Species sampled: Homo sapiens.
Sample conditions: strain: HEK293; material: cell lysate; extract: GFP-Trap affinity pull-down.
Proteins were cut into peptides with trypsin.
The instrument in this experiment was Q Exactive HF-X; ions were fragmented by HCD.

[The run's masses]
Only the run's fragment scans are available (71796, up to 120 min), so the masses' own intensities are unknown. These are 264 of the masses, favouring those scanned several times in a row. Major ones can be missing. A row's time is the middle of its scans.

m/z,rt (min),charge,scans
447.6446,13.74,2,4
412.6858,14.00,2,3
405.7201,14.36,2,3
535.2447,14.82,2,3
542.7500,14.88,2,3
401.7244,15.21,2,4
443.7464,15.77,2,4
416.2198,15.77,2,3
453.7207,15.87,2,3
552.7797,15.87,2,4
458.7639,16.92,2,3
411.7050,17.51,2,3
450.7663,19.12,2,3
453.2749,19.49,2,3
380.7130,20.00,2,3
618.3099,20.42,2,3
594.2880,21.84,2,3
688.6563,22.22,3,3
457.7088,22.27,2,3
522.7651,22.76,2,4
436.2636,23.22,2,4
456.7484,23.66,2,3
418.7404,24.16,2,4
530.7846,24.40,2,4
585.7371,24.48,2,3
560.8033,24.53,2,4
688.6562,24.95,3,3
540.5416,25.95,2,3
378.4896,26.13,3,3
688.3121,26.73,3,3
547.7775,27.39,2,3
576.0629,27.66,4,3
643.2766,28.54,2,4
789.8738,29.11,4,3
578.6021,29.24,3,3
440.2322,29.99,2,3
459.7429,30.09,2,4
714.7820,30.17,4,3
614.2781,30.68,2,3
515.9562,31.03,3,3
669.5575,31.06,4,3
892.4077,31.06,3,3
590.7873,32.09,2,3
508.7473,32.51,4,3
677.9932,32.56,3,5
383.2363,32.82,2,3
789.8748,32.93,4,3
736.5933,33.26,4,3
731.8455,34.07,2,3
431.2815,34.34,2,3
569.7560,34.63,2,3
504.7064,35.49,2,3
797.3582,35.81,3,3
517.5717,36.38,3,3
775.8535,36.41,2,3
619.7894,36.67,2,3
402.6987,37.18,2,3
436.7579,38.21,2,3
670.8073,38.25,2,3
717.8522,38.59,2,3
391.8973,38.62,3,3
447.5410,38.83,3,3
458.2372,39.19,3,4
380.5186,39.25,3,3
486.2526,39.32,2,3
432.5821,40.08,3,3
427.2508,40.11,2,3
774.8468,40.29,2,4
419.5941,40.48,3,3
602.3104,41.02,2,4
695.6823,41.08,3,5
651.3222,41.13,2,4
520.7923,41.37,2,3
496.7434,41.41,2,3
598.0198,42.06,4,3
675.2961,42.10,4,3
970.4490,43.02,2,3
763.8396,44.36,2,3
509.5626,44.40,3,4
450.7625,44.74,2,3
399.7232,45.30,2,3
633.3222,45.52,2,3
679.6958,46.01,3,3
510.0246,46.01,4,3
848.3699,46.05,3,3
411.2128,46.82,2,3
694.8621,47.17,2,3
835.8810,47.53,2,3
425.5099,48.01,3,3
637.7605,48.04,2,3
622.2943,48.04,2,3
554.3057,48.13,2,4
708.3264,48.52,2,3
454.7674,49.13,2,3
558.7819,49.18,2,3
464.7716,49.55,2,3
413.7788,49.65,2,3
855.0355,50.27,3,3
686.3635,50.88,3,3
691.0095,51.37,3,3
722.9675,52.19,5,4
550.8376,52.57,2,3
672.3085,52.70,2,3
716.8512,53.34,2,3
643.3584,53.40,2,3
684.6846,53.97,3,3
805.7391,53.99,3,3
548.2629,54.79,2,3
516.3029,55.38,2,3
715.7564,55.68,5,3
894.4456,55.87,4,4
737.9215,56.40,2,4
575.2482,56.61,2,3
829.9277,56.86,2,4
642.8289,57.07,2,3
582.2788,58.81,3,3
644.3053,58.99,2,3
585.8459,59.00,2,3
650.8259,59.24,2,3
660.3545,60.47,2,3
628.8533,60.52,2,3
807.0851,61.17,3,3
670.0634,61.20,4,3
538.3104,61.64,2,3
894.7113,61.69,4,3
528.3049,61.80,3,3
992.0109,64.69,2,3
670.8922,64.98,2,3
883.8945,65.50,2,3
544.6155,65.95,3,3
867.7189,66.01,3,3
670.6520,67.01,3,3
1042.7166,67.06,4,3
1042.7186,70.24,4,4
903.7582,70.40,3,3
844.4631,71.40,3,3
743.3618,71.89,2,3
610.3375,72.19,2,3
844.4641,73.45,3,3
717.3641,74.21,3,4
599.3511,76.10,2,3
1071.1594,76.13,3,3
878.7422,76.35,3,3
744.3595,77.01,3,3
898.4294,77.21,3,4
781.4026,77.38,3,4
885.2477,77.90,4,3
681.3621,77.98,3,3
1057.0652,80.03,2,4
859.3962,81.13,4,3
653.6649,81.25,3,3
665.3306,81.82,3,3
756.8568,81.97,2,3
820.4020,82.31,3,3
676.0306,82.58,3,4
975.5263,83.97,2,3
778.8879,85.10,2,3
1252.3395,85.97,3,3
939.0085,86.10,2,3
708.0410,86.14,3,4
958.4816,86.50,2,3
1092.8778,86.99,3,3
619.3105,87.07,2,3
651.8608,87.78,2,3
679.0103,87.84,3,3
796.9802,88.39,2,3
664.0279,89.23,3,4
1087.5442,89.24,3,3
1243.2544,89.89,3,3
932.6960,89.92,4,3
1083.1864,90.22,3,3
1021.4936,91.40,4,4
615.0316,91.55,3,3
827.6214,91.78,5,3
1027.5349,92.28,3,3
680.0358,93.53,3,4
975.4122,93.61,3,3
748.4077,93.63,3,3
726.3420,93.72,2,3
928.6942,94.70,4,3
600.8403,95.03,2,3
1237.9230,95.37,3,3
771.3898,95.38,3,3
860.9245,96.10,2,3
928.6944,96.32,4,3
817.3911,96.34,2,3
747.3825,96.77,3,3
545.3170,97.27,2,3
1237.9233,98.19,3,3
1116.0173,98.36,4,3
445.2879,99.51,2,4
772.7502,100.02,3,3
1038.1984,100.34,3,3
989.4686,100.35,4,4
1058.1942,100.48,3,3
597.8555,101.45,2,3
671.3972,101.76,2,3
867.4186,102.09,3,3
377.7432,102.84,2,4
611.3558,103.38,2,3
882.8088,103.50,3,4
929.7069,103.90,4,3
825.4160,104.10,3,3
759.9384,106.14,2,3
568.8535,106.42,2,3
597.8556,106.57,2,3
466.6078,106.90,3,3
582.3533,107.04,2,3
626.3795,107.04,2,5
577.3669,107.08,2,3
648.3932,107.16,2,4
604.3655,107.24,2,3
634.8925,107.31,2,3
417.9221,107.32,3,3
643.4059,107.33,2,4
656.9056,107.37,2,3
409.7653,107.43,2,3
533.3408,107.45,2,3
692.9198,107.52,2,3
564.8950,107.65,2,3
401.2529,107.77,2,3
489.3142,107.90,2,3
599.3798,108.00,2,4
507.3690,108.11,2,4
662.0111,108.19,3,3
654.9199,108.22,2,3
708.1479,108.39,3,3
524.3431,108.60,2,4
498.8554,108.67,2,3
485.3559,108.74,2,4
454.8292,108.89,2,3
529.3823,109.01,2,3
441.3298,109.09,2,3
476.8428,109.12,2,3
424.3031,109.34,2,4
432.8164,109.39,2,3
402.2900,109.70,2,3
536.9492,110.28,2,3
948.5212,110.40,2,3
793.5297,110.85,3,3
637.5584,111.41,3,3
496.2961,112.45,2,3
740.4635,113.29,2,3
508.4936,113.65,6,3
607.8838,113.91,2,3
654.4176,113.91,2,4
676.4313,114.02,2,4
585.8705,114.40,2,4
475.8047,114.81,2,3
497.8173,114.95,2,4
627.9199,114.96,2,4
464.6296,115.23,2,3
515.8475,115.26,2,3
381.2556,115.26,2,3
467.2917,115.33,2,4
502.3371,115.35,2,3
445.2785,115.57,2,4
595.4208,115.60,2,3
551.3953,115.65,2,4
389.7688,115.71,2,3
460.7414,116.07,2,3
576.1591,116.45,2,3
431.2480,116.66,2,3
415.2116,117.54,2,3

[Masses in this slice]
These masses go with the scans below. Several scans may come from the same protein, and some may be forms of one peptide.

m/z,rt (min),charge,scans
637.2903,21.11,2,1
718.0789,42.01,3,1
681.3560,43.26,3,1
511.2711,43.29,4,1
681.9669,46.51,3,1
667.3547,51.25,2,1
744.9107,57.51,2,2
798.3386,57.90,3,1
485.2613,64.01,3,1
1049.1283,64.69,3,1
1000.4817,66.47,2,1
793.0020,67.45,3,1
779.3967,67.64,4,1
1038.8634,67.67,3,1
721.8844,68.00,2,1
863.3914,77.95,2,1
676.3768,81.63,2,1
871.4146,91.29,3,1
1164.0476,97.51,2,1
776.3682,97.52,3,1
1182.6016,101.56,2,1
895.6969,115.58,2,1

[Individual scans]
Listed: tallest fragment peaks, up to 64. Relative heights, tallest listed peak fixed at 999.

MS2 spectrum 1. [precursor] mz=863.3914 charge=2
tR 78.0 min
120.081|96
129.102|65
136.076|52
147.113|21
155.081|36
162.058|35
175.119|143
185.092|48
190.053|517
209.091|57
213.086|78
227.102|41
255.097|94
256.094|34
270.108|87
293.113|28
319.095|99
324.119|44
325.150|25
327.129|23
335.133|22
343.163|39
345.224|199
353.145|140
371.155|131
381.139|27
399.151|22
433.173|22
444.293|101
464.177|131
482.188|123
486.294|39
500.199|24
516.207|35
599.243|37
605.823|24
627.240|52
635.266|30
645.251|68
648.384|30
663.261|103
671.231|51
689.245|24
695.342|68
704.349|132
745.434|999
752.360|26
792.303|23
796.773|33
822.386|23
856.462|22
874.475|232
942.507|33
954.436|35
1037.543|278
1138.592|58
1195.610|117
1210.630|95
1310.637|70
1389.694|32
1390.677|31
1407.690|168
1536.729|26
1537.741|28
Ion assignments: 175.119 y1 +R, 345.224 y3 +GI, 444.293 y4 +V, 648.384 y6 +GF, 745.434 y7 +P, 874.475 y8 +E, 1037.543 y9 +Y, 1138.592 y10 +T, 1195.610 y11 +G, 1310.637 y12 +D, 1407.690 y13 +P, 704.349 y13 2+, 1536.729 y14 +E, 190.053 b1 +(ac)-M(ox), 319.095 b2 +E, 689.245 b6, 856.462 y8-H2O, 695.342 y13-H2O 2+, 255.097 b2-CH4SO, 671.231 b6-H2O, 162.058 a1, 155.081 int. PG, 185.092 int. PD-CO, 209.091 int. EP-H2O, 213.086 int. PD, 227.102 int. EP, 270.108 int. PDG, 293.113 int. YE, 371.155 int. PDGT, 399.151 int. EPDG, 663.261 int. PDGTYE, 120.081 Imm-F, 136.076 Imm-Y, 1537.741 y14 M+1
First choice: (ac)-M(ox)EPDGTYEPGFVGIR
Certainty: confident
Other contenders: none found

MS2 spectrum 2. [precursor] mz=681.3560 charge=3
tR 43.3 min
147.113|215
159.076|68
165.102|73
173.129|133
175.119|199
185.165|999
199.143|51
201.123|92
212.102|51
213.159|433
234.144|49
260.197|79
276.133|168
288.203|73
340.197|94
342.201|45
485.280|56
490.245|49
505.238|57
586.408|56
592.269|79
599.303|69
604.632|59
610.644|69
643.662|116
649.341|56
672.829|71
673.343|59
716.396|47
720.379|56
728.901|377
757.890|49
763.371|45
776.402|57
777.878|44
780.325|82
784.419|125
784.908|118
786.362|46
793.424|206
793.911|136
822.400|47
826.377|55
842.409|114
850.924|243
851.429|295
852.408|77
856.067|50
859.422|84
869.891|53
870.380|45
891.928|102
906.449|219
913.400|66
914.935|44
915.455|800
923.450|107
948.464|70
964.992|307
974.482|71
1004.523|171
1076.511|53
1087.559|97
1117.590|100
Ion assignments: 147.113 y1 +K, 260.197 y2 +I, 586.408 y5 +RVA, 1004.523 y9, 1117.590 y10 +I, 728.901 y13 2+ +PNK, 793.424 y14 2+ +E, 850.924 y15 2+ +D, 915.455 y16 2+ +E, 610.644 y16 3+, 964.992 y17 2+ +V, 643.662 y17 3+, 213.159 b2 +IV, 342.201 b3 +E, 891.928 b16 2+, 948.464 b17 2+ +I, 720.379 y13-NH3 2+, 784.419 y14-H2O 2+, 784.908 y14-NH3 2+, 842.409 y15-NH3 2+, 906.449 y16-H2O 2+, 185.165 a2, 212.102 int. PN, 340.197 int. PNK, 851.429 y15 2+ M+1
First choice: IVEDEPNKICEADRVAIK
Certainty: confident
Other contenders: none found

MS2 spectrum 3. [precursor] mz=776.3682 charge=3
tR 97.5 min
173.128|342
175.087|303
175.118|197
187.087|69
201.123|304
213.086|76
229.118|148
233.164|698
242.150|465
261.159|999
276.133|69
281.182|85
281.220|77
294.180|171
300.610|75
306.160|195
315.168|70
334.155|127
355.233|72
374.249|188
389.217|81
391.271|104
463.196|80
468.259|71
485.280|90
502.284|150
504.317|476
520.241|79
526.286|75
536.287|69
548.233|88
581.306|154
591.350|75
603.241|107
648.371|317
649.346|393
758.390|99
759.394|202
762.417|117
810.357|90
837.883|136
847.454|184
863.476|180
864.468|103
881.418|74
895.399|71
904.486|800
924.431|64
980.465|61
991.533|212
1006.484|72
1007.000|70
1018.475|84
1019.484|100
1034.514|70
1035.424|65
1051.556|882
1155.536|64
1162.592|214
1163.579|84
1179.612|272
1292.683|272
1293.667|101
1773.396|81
Ion assignments: 175.118 y1 +R, 649.346 y5, 762.417 y6 +L, 863.476 y7 +T, 991.533 y8 +Q, 1292.683 y11 +DSV, 229.118 b2 +VE, 548.233 b5 +DGF, 1035.424 b9, 881.418 y15-H2O 2+, 201.123 a2, 520.241 a5
First choice: VEDGFPDFQDSVQTLFQQAR
Certainty: probable
Other contenders: none found

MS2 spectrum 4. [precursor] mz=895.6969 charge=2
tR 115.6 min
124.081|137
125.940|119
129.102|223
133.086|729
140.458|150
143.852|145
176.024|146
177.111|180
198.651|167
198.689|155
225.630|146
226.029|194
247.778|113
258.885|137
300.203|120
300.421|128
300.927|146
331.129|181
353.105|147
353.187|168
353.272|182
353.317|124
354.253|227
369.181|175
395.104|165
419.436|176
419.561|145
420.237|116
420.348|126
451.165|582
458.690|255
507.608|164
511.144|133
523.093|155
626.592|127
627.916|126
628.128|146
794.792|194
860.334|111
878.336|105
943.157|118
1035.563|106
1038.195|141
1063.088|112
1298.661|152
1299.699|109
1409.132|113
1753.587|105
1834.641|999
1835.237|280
Ion assignments: none
First choice: none found

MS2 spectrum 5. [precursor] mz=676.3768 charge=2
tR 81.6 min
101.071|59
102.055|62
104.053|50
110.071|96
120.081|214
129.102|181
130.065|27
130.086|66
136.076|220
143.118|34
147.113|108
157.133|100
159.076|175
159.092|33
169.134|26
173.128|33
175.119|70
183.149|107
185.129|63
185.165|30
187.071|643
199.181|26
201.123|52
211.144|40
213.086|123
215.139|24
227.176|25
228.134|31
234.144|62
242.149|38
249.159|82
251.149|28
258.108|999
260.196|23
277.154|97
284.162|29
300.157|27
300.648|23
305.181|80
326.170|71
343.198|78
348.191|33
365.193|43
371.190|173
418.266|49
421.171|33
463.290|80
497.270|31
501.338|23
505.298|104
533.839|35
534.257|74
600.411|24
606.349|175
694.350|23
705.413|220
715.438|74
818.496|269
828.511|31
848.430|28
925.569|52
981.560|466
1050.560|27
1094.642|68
Ion assignments: 147.113 y1 +K, 234.144 y2 +S, 305.181 y3 +A, 418.266 y4 +L, 505.298 y5 +S, 606.349 y6 +T, 705.413 y7 +V, 818.496 y8 +L, 981.560 y9 +Y, 1094.642 y10 +I, 187.071 b2 +DA, 258.108 b3 +A, 371.190 b4 +I, 534.257 b5 +Y, 129.102 y1-H2O, 130.086 y1-NH3, 159.076 a2, 343.198 a4, 157.133 int. AI-CO, 173.128 int. VT-CO, 185.129 int. AI, 201.123 int. VT, 249.159 int. IY-CO, 277.154 int. IY, 348.191 int. AIY, 136.076 Imm-Y
First choice: DAAIYLVTSLASK
Certainty: confident
Other contenders: none found

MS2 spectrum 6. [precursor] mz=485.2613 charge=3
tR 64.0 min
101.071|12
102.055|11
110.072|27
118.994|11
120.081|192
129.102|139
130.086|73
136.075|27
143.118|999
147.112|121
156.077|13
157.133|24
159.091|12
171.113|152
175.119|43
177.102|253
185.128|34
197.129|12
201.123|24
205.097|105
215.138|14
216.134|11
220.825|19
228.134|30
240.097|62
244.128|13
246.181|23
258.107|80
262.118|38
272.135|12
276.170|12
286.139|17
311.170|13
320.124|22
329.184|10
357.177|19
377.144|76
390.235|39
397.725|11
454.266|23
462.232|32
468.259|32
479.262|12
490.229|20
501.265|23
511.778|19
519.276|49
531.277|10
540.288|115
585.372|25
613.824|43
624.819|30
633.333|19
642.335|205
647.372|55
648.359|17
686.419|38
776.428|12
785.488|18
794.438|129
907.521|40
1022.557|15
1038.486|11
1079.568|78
Ion assignments: 147.112 y1 +K, 246.181 y2 +V, 390.235 y4 +GS, 519.276 y5 +E, 647.372 y6 +K, 794.438 y7 +F, 397.725 y7 2+, 907.521 y8 +I, 454.266 y8 2+, 1022.557 y9 +D, 511.778 y9 2+, 1079.568 y10 +G, 540.288 y10 2+, 613.824 y11 2+ +F, 642.335 y12 2+ +G, 171.113 b2 +GI, 228.134 b3 +G, 129.102 y1-H2O, 130.086 y1-NH3, 501.265 y5-H2O, 776.428 y7-H2O, 531.277 y10-H2O 2+, 633.333 y12-H2O 2+, 143.118 a2, 479.262 prec-H2O 3+, 177.102 int. GF-CO, 205.097 int. GF, 244.128 int. GSV, 262.118 int. GFG, 276.170 int. FK, 286.139 int. GDI, 320.124 int. FGD, 377.144 int. GFGD, 462.232 int. FKEG, 102.055 Imm-E, 120.081 Imm-F
First choice: GIGFGDIFKEGSVK
Certainty: confident
Other contenders: none found

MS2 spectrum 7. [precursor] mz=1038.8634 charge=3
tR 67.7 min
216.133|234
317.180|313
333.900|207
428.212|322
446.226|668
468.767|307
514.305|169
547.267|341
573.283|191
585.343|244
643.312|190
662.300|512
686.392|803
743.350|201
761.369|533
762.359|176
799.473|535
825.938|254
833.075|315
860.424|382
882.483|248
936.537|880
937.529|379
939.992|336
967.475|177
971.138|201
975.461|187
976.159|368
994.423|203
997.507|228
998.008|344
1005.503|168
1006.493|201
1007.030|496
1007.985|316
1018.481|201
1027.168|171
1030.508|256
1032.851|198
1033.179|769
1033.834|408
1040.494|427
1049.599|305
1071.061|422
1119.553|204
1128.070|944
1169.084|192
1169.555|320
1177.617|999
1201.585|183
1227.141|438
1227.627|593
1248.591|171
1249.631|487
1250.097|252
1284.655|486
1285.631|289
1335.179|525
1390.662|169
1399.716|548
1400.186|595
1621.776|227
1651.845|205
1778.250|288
Ion assignments: 514.305 y4, 585.343 y5 +A, 686.392 y6 +T, 799.473 y7 +L, 936.537 y8 +H, 468.767 y8 2+, 825.938 y15 2+, 882.483 y16 2+ +I, 939.992 y17 2+ +D, 997.507 y18 2+ +D, 1071.061 y19 2+ +F, 1128.070 y20 2+ +N, 1177.617 y21 2+ +V, 1227.141 y22 2+ +V, 1284.655 y23 2+ +D, 1335.179 y24 2+ +T, 1399.716 y25 2+ +E, 976.159 y26 3+ +K, 317.180 b3 +TSK, 446.226 b4 +E, 547.267 b5 +T, 662.300 b6 +D, 761.369 b7 +V, 860.424 b8 +V, 1119.553 y20-NH3 2+, 1169.084 y21-NH3 2+, 428.212 b4-H2O, 743.350 b7-H2O, 1032.851 prec-H2O 3+, 1033.179 prec-NH3 3+, 216.133 int. SK, 998.008 y18 2+ M+1
First choice: TSKETDVVNFDDIASSENLLHLTANRPK
Certainty: confident
Other contenders: none found

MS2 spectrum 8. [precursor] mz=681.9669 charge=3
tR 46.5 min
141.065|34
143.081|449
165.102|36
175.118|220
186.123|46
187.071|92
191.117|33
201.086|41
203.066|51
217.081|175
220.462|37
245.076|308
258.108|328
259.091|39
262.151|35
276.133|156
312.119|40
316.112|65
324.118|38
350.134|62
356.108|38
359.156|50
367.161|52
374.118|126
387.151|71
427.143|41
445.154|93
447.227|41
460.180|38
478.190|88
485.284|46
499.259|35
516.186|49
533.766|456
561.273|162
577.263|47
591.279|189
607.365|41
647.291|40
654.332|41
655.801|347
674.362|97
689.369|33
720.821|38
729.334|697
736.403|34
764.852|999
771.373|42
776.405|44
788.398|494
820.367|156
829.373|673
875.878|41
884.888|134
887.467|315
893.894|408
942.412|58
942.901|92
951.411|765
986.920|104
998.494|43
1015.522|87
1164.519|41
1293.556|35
Ion assignments: 175.118 y1 +R, 607.365 y4 +YIR, 736.403 y5 +E, 533.766 y8 2+ +NSE, 591.279 y9 2+ +D, 655.801 y10 2+ +E, 729.334 y11 2+ +F, 764.852 y12 2+ +A, 829.373 y13 2+ +E, 893.894 y14 2+ +E, 951.411 y15 2+ +D, 986.920 y16 2+ +A, 143.081 b2 +AA, 258.108 b3 +D, 387.151 b4 +E, 1164.519 y9-NH3, 1293.556 y10-NH3, 647.291 y10-NH3 2+, 720.821 y11-NH3 2+, 820.367 y13-H2O 2+, 884.888 y14-H2O 2+, 942.901 y15-NH3 2+, 359.156 a4, 187.071 int. AD, 201.086 int. EA, 217.081 int. SE, 245.076 int. DE, 259.091 int. EE, 316.112 int. ADE, 356.108 int. DEE-H2O, 374.118 int. DEE, 445.154 int. ADEE
First choice: AADEEAFEDNSEEYIRR
Certainty: confident
Other contenders: none found
Probably mixed in: SDFQVNLNNASR, charge 2, m/z 682.83; its peaks: 203.066 b2, 262.151 y2, 350.134 b3, 447.227 y4, 478.190 b4, 561.273 y5, 577.263 b5, 788.398 y7, 887.467 y8, 1015.522 y9

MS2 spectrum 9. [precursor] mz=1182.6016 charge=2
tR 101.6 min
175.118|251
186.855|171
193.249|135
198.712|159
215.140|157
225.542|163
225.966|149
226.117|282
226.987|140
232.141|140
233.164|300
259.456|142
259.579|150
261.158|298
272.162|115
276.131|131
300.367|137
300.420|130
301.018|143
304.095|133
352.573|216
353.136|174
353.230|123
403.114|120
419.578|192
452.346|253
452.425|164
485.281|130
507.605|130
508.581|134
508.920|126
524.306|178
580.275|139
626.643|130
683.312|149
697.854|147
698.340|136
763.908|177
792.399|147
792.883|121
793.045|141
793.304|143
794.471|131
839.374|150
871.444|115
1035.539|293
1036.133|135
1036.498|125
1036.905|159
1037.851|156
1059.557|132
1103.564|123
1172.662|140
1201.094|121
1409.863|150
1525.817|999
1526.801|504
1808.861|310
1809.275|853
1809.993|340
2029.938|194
Ion assignments: 524.306 y4, 1059.557 y9, 1172.662 y10 +L, 1525.817 y13 +PQQ, 261.158 b2 +FL, 839.374 b7, 233.164 a2
First choice: FLMDGFQPQQLSTYALTLYK
Certainty: probable
Other contenders: none found

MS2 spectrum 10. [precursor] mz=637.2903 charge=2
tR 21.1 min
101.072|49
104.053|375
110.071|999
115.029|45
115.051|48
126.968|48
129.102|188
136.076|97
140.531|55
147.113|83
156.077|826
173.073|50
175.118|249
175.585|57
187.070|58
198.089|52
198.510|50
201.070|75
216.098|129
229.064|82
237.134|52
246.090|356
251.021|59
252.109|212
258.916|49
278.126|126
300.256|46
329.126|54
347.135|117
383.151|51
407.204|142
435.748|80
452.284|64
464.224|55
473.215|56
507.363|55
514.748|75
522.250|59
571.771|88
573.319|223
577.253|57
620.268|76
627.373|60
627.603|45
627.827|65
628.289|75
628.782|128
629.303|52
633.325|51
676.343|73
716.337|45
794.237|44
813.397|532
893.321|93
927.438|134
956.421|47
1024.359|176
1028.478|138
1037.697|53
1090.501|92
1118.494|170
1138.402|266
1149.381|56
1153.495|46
Ion assignments: 156.077 y1 +H, 473.215 y4 +GPY, 629.303 y5 +R, 716.337 y6 +S, 813.397 y7 +P, 407.204 y7 2+, 927.438 y8 +N, 464.224 y8 2+, 1028.478 y9 +T, 514.748 y9 2+, 571.771 y10 2+ +N, 246.090 b2 +MN, 347.135 b3 +T, 1118.494 b10, 229.064 b2-NH3, 329.126 b3-H2O, 1090.501 a10, 628.289 prec-H2O 2+, 628.782 prec-NH3 2+, 198.089 int. NT-H2O, 216.098 int. NT, 104.053 Imm-M, 110.071 Imm-H, 136.076 Imm-Y
First choice: MNTNPSRGPYH
Certainty: confident
Other contenders: none found

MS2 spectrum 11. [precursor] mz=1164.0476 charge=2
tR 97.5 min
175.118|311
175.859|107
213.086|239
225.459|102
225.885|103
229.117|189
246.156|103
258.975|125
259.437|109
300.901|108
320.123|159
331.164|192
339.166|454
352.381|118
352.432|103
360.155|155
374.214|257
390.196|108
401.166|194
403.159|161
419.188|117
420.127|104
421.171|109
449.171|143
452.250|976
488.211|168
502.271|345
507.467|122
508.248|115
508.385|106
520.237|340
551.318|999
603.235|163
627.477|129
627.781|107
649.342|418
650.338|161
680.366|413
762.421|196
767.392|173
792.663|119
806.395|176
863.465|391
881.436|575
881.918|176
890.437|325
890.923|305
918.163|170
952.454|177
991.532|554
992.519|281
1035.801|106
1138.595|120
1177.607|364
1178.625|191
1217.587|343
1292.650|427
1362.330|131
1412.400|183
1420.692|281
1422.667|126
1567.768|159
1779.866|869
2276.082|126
The same neutral mass as scan 3, in a different charge state and at about the same time. Recurring here: that scan's b2, y1, y5, y6, y7 and y8.
Ion assignments: 175.118 y1 +R, 246.156 y2 +A, 374.214 y3 +Q, 502.271 y4 +Q, 649.342 y5 +F, 762.421 y6 +L, 863.465 y7 +T, 991.532 y8 +Q, 1292.650 y11 +DSV, 1420.692 y12 +Q, 1567.768 y13 +F, 1779.866 y15 +PD, 890.437 y15 2+, 229.117 b2 +VE, 401.166 b4 +DG, 881.436 y15-H2O 2+, 881.918 y15-NH3 2+, 320.123 int. DGF, 360.155 int. FPD, 488.211 int. PDFQ, 603.235 int. PDFQD
First choice: VEDGFPDFQDSVQTLFQQAR
Certainty: confident
Other contenders: none found

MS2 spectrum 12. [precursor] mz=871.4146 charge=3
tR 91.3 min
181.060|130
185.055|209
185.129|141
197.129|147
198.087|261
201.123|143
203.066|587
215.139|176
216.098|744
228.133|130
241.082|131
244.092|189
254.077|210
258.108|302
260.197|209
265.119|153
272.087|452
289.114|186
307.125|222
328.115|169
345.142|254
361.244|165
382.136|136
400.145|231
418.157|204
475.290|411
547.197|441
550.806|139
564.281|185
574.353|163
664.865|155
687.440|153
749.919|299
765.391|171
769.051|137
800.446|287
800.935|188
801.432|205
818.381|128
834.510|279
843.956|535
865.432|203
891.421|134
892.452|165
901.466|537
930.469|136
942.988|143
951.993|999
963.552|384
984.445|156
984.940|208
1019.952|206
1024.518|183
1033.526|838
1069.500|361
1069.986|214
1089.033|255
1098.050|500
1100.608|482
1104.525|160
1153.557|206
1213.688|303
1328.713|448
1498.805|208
Ion assignments: 260.197 y2 +LK, 361.244 y3 +T, 475.290 y4 +N, 574.353 y5 +V, 687.440 y6 +L, 834.510 y7 +F, 963.552 y8 +E, 1100.608 y9 +H, 550.806 y9 2+, 1213.688 y10 +L, 1328.713 y11 +D, 664.865 y11 2+, 1498.805 y13 +GI, 749.919 y13 2+, 800.446 y14 2+ +T, 843.956 y15 2+ +S, 901.466 y16 2+ +D, 951.993 y17 2+ +T, 1033.526 y18 2+ +Y, 1098.050 y19 2+ +E, 203.066 b2 +DS, 418.157 b4 +SQ, 547.197 b5 +E, 1019.952 b18 2+, 1069.500 b19 2+ +V, 892.452 y16-H2O 2+, 942.988 y17-H2O 2+, 1024.518 y18-H2O 2+, 1089.033 y19-H2O 2+, 1153.557 y20-NH3 2+, 185.055 b2-H2O, 272.087 b3-H2O, 400.145 b4-H2O, 197.129 int. TL-H2O, 198.087 int. SQ-H2O, 215.139 int. TL, 216.098 int. SQ, 258.108 int. QE, 265.119 int. YT, 345.142 int. SQE
First choice: DSSQEYTDSTGIDLHEFLVNTLK
Certainty: confident
Other contenders: none found

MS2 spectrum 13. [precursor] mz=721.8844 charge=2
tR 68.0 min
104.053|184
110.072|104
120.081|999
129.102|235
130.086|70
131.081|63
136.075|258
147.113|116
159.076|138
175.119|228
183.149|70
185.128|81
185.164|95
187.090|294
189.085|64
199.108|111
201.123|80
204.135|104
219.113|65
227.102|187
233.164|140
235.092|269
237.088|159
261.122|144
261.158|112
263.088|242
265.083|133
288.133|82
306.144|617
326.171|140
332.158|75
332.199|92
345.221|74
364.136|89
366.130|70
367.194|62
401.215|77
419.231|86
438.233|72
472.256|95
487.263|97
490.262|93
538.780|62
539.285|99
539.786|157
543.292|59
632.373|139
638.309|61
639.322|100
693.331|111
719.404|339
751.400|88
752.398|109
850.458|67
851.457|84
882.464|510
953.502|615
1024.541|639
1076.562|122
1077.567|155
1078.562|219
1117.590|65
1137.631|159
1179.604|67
Ion assignments: 175.119 y1 +R, 345.221 y3 +GL, 632.373 y6 +STV, 719.404 y7 +S, 882.464 y8 +Y, 953.502 y9 +A, 1024.541 y10 +A, 1137.631 y11 +L, 159.076 b2 +SA, 306.144 b3 +F, 419.231 b4 +L, 490.262 b5 +A, 288.133 b3-H2O, 401.215 b4-H2O, 472.256 b5-H2O, 543.292 b6-H2O, 131.081 a2, 185.128 int. LA, 189.085 int. ST, 201.123 int. TV, 219.113 int. AF, 233.164 int. FL-CO, 261.158 int. FL, 332.199 int. AFL, 120.081 Imm-F, 136.075 Imm-Y
First choice: SAFLAAYSSTVGLR
Certainty: confident
Other contenders: none found
Probably mixed in: MMTPEVLAEAYGK, charge 2, m/z 720.35; its peaks: 147.113 y1, 204.135 y2, 263.088 b2, 364.136 b3, 367.194 y3, 438.233 y4, 638.309 y6, 751.400 y7, 1076.562 y10

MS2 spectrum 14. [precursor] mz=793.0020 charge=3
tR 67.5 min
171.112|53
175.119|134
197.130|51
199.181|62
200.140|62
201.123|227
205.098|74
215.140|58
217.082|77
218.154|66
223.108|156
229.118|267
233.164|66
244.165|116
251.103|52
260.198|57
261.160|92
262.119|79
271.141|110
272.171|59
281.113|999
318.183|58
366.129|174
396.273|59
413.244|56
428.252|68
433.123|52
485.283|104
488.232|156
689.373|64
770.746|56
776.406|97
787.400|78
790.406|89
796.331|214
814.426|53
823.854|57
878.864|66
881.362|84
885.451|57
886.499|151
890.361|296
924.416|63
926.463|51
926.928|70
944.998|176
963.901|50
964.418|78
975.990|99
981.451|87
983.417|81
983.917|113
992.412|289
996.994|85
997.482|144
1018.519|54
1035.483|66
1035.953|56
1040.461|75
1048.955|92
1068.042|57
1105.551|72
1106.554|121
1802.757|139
Ion assignments: 281.113 y2 +FD, 229.118 b2 +VE, 428.252 b4 +AK, 814.426 b7 +KEE, 796.331 b14 2+, 890.361 b16 2+ +MG, 963.901 b17 2+ +F, 992.412 b18 2+ +G, 1048.955 b19 2+ +L, 881.362 b16-H2O 2+, 983.417 b18-H2O 2+, 201.123 a2, 262.119 int. GFG, 318.183 int. FGL, 433.123 int. SDDD, 983.917 b18-H2O 2+ M+1
First choice: VEAKKEESEESDDDMGFGLFD
Certainty: probable
Other contenders: none found

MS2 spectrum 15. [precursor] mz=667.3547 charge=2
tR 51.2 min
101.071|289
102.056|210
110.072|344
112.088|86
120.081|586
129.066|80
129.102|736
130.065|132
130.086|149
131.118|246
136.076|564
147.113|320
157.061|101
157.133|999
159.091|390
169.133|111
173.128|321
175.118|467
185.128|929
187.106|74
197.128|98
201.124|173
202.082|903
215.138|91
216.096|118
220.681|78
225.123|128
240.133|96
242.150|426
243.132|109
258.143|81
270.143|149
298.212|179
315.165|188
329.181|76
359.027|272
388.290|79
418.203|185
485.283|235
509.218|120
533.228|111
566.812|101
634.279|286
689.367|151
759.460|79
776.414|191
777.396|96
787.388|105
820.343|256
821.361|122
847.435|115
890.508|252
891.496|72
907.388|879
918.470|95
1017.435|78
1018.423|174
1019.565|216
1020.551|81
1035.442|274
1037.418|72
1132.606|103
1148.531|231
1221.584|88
Ion assignments: 147.113 y1 +K, 388.290 y3 +KL, 759.460 y6 +EIE, 890.508 y7 +M, 566.812 y9 2+ +LE, 202.082 b2 +SN, 315.165 b3 +L, 129.102 y1-H2O, 130.086 y1-NH3, 102.056 Imm-E
First choice: SNLEMEIEKLK
Certainty: probable
Other contenders: none found

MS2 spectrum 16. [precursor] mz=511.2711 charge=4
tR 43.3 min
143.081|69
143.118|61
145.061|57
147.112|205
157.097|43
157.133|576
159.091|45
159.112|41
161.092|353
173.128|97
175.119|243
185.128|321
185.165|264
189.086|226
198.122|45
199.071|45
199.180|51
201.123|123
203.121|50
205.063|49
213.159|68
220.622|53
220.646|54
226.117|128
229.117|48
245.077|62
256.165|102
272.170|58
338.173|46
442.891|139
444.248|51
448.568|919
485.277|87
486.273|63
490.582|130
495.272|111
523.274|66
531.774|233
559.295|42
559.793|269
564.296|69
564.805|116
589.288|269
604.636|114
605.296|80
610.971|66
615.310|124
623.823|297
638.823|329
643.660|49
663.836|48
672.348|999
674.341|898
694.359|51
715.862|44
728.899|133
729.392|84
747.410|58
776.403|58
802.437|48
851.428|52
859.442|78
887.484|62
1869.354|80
Same neutral mass as scan 2, in a different charge state and at about the same time. The peaks in common include that scan's b2, y1, y13 2+ and y17 3+.
Ion assignments: 147.112 y1 +K, 728.899 y13 2+, 486.273 y13 3+, 643.660 y17 3+, 213.159 b2 +IV, 185.165 a2
First choice: IVEDEPNKICEADRVAIK
Certainty: probable
Other contenders: none found

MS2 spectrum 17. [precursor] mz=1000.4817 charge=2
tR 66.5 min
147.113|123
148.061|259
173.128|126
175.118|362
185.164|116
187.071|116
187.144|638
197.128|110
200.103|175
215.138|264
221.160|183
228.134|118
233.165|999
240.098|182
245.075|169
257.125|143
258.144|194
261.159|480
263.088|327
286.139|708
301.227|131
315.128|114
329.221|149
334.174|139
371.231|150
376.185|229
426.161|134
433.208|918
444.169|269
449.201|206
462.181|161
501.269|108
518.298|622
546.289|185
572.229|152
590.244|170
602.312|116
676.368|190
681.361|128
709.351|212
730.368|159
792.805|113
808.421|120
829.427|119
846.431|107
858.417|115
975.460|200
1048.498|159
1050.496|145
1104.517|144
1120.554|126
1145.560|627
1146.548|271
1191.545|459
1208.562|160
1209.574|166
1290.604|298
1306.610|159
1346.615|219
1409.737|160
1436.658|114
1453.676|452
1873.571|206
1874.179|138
Ion assignments: 148.061 y1 +E, 263.088 y2 +D, 462.181 y4 +QA, 590.244 y5 +Q, 975.460 y9, 1104.517 y10 +E, 1191.545 y11 +S, 1290.604 y12 +V, 1453.676 y13 +Y, 261.159 b2 +FL, 376.185 b3 +D, 433.208 b4 +G, 546.289 b5 +I, 709.351 b6 +Y, 808.421 b7 +V, 1409.737 b13, 245.075 y2-H2O, 444.169 y4-H2O, 572.229 y5-H2O, 1436.658 y13-NH3, 233.165 a2, 518.298 a5, 681.361 a6, 187.071 int. AD, 200.103 int. QA, 228.134 int. VQ, 257.125 int. QQ, 258.144 int. EK, 286.139 int. LDG, 315.128 int. QAD, 334.174 int. GIY, 449.201 int. DGIY
First choice: FLDGIYVSEKGTVQQADE picked at isotope +1
Certainty: probable
Other contenders: none found

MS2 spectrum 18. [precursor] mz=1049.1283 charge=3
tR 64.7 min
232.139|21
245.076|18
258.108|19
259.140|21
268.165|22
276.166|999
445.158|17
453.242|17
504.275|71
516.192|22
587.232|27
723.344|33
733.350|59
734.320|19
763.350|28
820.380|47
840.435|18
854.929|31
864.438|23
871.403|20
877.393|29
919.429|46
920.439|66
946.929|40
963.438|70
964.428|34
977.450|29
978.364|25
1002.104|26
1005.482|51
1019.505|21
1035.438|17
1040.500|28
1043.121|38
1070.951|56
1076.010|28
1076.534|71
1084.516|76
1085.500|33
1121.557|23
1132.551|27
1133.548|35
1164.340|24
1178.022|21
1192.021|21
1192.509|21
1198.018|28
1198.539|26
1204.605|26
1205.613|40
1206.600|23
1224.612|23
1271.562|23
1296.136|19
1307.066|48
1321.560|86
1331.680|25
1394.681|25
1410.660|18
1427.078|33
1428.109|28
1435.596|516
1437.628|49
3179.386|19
Ion assignments: 276.166 y2 +TR, 504.275 y4 +ID, 763.350 y7 +GSD, 1005.482 y9 +LE, 854.929 y14 2+, 1084.516 y18 2+, 258.108 b3 +AAD, 516.192 b5 +EE, 587.232 b6 +A, 978.364 b9 +FED, 1070.951 b18 2+, 1192.021 b20 2+ +LE, 1321.560 b23 2+ +GSD, 1435.596 b25 2+ +ID, 259.140 y2-NH3, 1076.010 y18-NH3 2+, 1198.018 y20-NH3 2+, 1271.562 y21-NH3 2+, 1307.066 y22-NH3 2+, 1427.078 b25-NH3 2+, 1043.121 prec-H2O 3+, 245.076 int. DE, 445.158 int. ADEE
First choice: AADEEAFEDNSEEYIRRDLEGSDIDTR
Certainty: probable
Other contenders: none found

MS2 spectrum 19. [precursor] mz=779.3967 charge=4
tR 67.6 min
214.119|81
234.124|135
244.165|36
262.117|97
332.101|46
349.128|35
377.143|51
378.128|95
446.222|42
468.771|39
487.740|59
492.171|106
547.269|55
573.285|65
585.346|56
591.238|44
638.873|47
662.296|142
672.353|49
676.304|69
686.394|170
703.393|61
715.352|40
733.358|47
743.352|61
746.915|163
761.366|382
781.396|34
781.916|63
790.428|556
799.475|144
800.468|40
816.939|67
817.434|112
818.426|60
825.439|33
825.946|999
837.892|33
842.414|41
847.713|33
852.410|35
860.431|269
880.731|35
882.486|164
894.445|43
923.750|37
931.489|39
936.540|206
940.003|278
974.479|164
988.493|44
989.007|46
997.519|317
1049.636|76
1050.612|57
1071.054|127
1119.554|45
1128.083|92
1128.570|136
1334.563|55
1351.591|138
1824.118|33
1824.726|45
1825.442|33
The same neutral mass as scan 7, in a different charge state and at about the same time. Recurring here: scan 7's y8, y8 2+, y15 2+, y16 2+, y17 2+, y18 2+, y19 2+ and y20 2+.
Ion assignments: 244.165 y2 +PK, 585.346 y5 +ANR, 686.394 y6 +T, 799.475 y7 +L, 936.540 y8 +H, 468.771 y8 2+, 1049.636 y9 +L, 638.873 y11 2+ +NL, 703.393 y12 2+ +E, 746.915 y13 2+ +S, 790.428 y14 2+ +S, 825.946 y15 2+ +A, 882.486 y16 2+ +I, 940.003 y17 2+ +D, 997.519 y18 2+ +D, 1071.054 y19 2+ +F, 1128.083 y20 2+ +N, 818.426 y22 3+ +VV, 446.222 b4, 547.269 b5 +T, 662.296 b6 +D, 761.366 b7 +V, 860.431 b8 +V, 974.479 b9 +N, 487.740 b9 2+, 1351.591 b12 +FDD, 676.304 b12 2+, 781.916 y14-NH3 2+, 816.939 y15-H2O 2+, 817.434 y15-NH3 2+, 931.489 y17-NH3 2+, 989.007 y18-NH3 2+, 1119.554 y20-NH3 2+, 743.352 b7-H2O, 842.414 b8-H2O, 1334.563 b12-NH3, 214.119 int. VN, 234.124 int. NF-CO, 262.117 int. NF, 377.143 int. NFD, 378.128 int. FDD, 492.171 int. NFDD
First choice: TSKETDVVNFDDIASSENLLHLTANRPK
Certainty: confident
Other contenders: none found

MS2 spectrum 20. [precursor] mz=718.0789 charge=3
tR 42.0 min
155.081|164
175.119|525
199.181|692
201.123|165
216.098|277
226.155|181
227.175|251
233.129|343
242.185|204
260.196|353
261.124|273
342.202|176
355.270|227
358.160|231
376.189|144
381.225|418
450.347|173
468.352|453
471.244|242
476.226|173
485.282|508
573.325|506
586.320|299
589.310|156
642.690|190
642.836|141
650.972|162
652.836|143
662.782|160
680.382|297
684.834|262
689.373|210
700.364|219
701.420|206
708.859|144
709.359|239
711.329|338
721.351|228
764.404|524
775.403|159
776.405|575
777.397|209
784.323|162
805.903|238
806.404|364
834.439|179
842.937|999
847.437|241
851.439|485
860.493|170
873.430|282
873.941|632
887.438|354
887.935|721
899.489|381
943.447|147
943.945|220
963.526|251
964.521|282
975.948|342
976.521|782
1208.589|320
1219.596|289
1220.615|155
Ion assignments: 260.196 y2 +LK, 573.325 y5 +PSE, 701.420 y6 +K, 842.937 y15 2+, 899.489 y16 2+ +L, 963.526 y17 2+ +K, 642.690 y17 3+, 680.382 y18 3+ +L, 227.175 b2 +IL, 355.270 b3 +K, 468.352 b4 +L, 242.185 y2-H2O, 342.202 y6-H2O 2+, 721.351 y13-H2O 2+, 834.439 y15-NH3 2+, 450.347 b4-H2O, 199.181 a2
First choice: ILKLPKEEDSANLKPSELK
Certainty: probable
Other contenders: none found

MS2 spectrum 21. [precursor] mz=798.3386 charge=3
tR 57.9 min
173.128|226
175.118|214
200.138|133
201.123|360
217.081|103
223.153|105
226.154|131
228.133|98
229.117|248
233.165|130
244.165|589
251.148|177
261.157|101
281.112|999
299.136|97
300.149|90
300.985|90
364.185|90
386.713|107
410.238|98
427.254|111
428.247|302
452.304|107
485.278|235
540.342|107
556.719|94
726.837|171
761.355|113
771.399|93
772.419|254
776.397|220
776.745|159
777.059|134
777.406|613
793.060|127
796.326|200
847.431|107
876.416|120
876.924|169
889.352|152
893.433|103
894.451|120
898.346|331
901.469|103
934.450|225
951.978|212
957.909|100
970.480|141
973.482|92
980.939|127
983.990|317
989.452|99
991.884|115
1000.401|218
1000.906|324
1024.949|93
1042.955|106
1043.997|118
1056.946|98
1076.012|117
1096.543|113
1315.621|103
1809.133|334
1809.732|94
Compared with scan 14, the neutral mass is about 16.01 Da heavier. Shared peaks include that scan's b2, b4, b14 2+ and y2. Moved by the same mass, divided by the ion's charge: that scan's b16 2+ to 898.346, b18 2+ to 1000.401, b19 2+ to 1056.946.
Ion assignments: 281.112 y2 +FD, 229.117 b2 +VE, 300.149 b3 +A, 428.247 b4 +K, 901.469 b8, 796.326 b14 2+, 898.346 b16 2+ +M(ox)G, 1000.401 b18 2+ +FG, 1056.946 b19 2+ +L, 410.238 b4-H2O, 889.352 b16-H2O 2+, 991.884 b18-NH3 2+, 201.123 a2, 1000.906 b18 2+ M+1
First choice: VEAKKEESEESDDDM(ox)GFGLFD
Certainty: probable
Other contenders: none found

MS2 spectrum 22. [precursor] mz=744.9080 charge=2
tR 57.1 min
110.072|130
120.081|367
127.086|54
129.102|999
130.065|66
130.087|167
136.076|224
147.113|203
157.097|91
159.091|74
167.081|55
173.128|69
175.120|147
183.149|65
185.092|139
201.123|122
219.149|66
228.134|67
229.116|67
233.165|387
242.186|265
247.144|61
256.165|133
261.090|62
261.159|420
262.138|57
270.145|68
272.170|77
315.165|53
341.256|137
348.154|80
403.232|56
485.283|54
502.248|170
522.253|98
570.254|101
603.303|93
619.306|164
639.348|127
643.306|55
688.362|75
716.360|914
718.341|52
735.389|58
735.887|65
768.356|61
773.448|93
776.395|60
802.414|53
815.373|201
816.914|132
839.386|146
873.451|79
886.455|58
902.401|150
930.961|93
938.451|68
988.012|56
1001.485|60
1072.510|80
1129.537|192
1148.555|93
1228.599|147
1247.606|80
Ion assignments: 147.113 y1 +K, 262.138 y2 +D, 522.253 y4 +PY, 619.306 y5 +P, 716.360 y6 +P, 886.455 y8 +GI, 1001.485 y9 +D, 1148.555 y10 +F, 1247.606 y11 +V, 688.362 y12 2+ +K, 242.186 b2 +LK, 341.256 b3 +V, 773.448 b7, 129.102 y1-H2O, 130.087 y1-NH3, 735.887 prec-H2O 2+, 570.254 int. PPPYD, 120.081 Imm-F, 136.076 Imm-Y
First choice: LKVFDGIPPPYDK
Certainty: confident
Other contenders: none found
Probably mixed in: IFVGGLSPDTPEEK, charge 2, m/z 744.88; its peaks: 261.159 b2, 502.248 y4, 815.373 y7, 902.401 y8, 1072.510 y10, 1129.537 y11, 1228.599 y12

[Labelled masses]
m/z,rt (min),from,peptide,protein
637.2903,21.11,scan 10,MNTNPSRGPYH,RPL13A
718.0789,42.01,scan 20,ILKLPKEEDSANLKPSELK,CD2AP
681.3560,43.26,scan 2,IVEDEPNKICEADRVAIK,CSE1L
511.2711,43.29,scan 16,IVEDEPNKICEADRVAIK,CSE1L
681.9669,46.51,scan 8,AADEEAFEDNSEEYIRR,CSE1L
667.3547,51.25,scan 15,SNLEMEIEKLK,CD2AP
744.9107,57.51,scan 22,LKVFDGIPPPYDK,RPL13A (or a close relative)
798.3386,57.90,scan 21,VEAKKEESEESDDDM(ox)GFGLFD,RPLP1
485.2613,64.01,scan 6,GIGFGDIFKEGSVK,CD2AP
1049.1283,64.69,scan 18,AADEEAFEDNSEEYIRRDLEGSDIDTR,CSE1L
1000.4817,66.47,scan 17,FLDGIYVSEKGTVQQADE picked at isotope +1,RPL9
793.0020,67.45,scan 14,VEAKKEESEESDDDMGFGLFD,RPLP1
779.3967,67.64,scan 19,TSKETDVVNFDDIASSENLLHLTANRPK,CD2AP
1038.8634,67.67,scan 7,TSKETDVVNFDDIASSENLLHLTANRPK,CD2AP
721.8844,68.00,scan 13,SAFLAAYSSTVGLR,MTMR14
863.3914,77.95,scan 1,(ac)-M(ox)EPDGTYEPGFVGIR,POLR2I
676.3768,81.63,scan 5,DAAIYLVTSLASK,CSE1L
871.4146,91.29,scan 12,DSSQEYTDSTGIDLHEFLVNTLK,R3HDM1 (or a close relative)
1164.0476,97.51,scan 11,VEDGFPDFQDSVQTLFQQAR,NAB1
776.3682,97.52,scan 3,VEDGFPDFQDSVQTLFQQAR,NAB1
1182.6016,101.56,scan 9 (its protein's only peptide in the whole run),FLMDGFQPQQLSTYALTLYK,RABL2A (or a close relative) (rests on one peptide)
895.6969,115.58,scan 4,unknown,-

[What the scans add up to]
- Scans 2, 5, 8, 16 and 18: 4 peptides of Exportin-2 (CSE1L, P55060). These scans cover residues 76-93, 356-382 and 428-440 of its 971 residues.
- Scans 6, 7, 15, 19 and 20: 4 peptides of CD2-associated protein (CD2AP, Q9Y5K6). These scans cover residues 213-226, 468-495, 518-536 and 623-633 of its 639 residues.
- Scans 10 and 22: 2 peptides of Large ribosomal subunit protein uL13 (RPL13A, P40429). These scans cover residues 62-72 and 102-114 of its 203 residues. 1 of the peptides could also come from a close relative.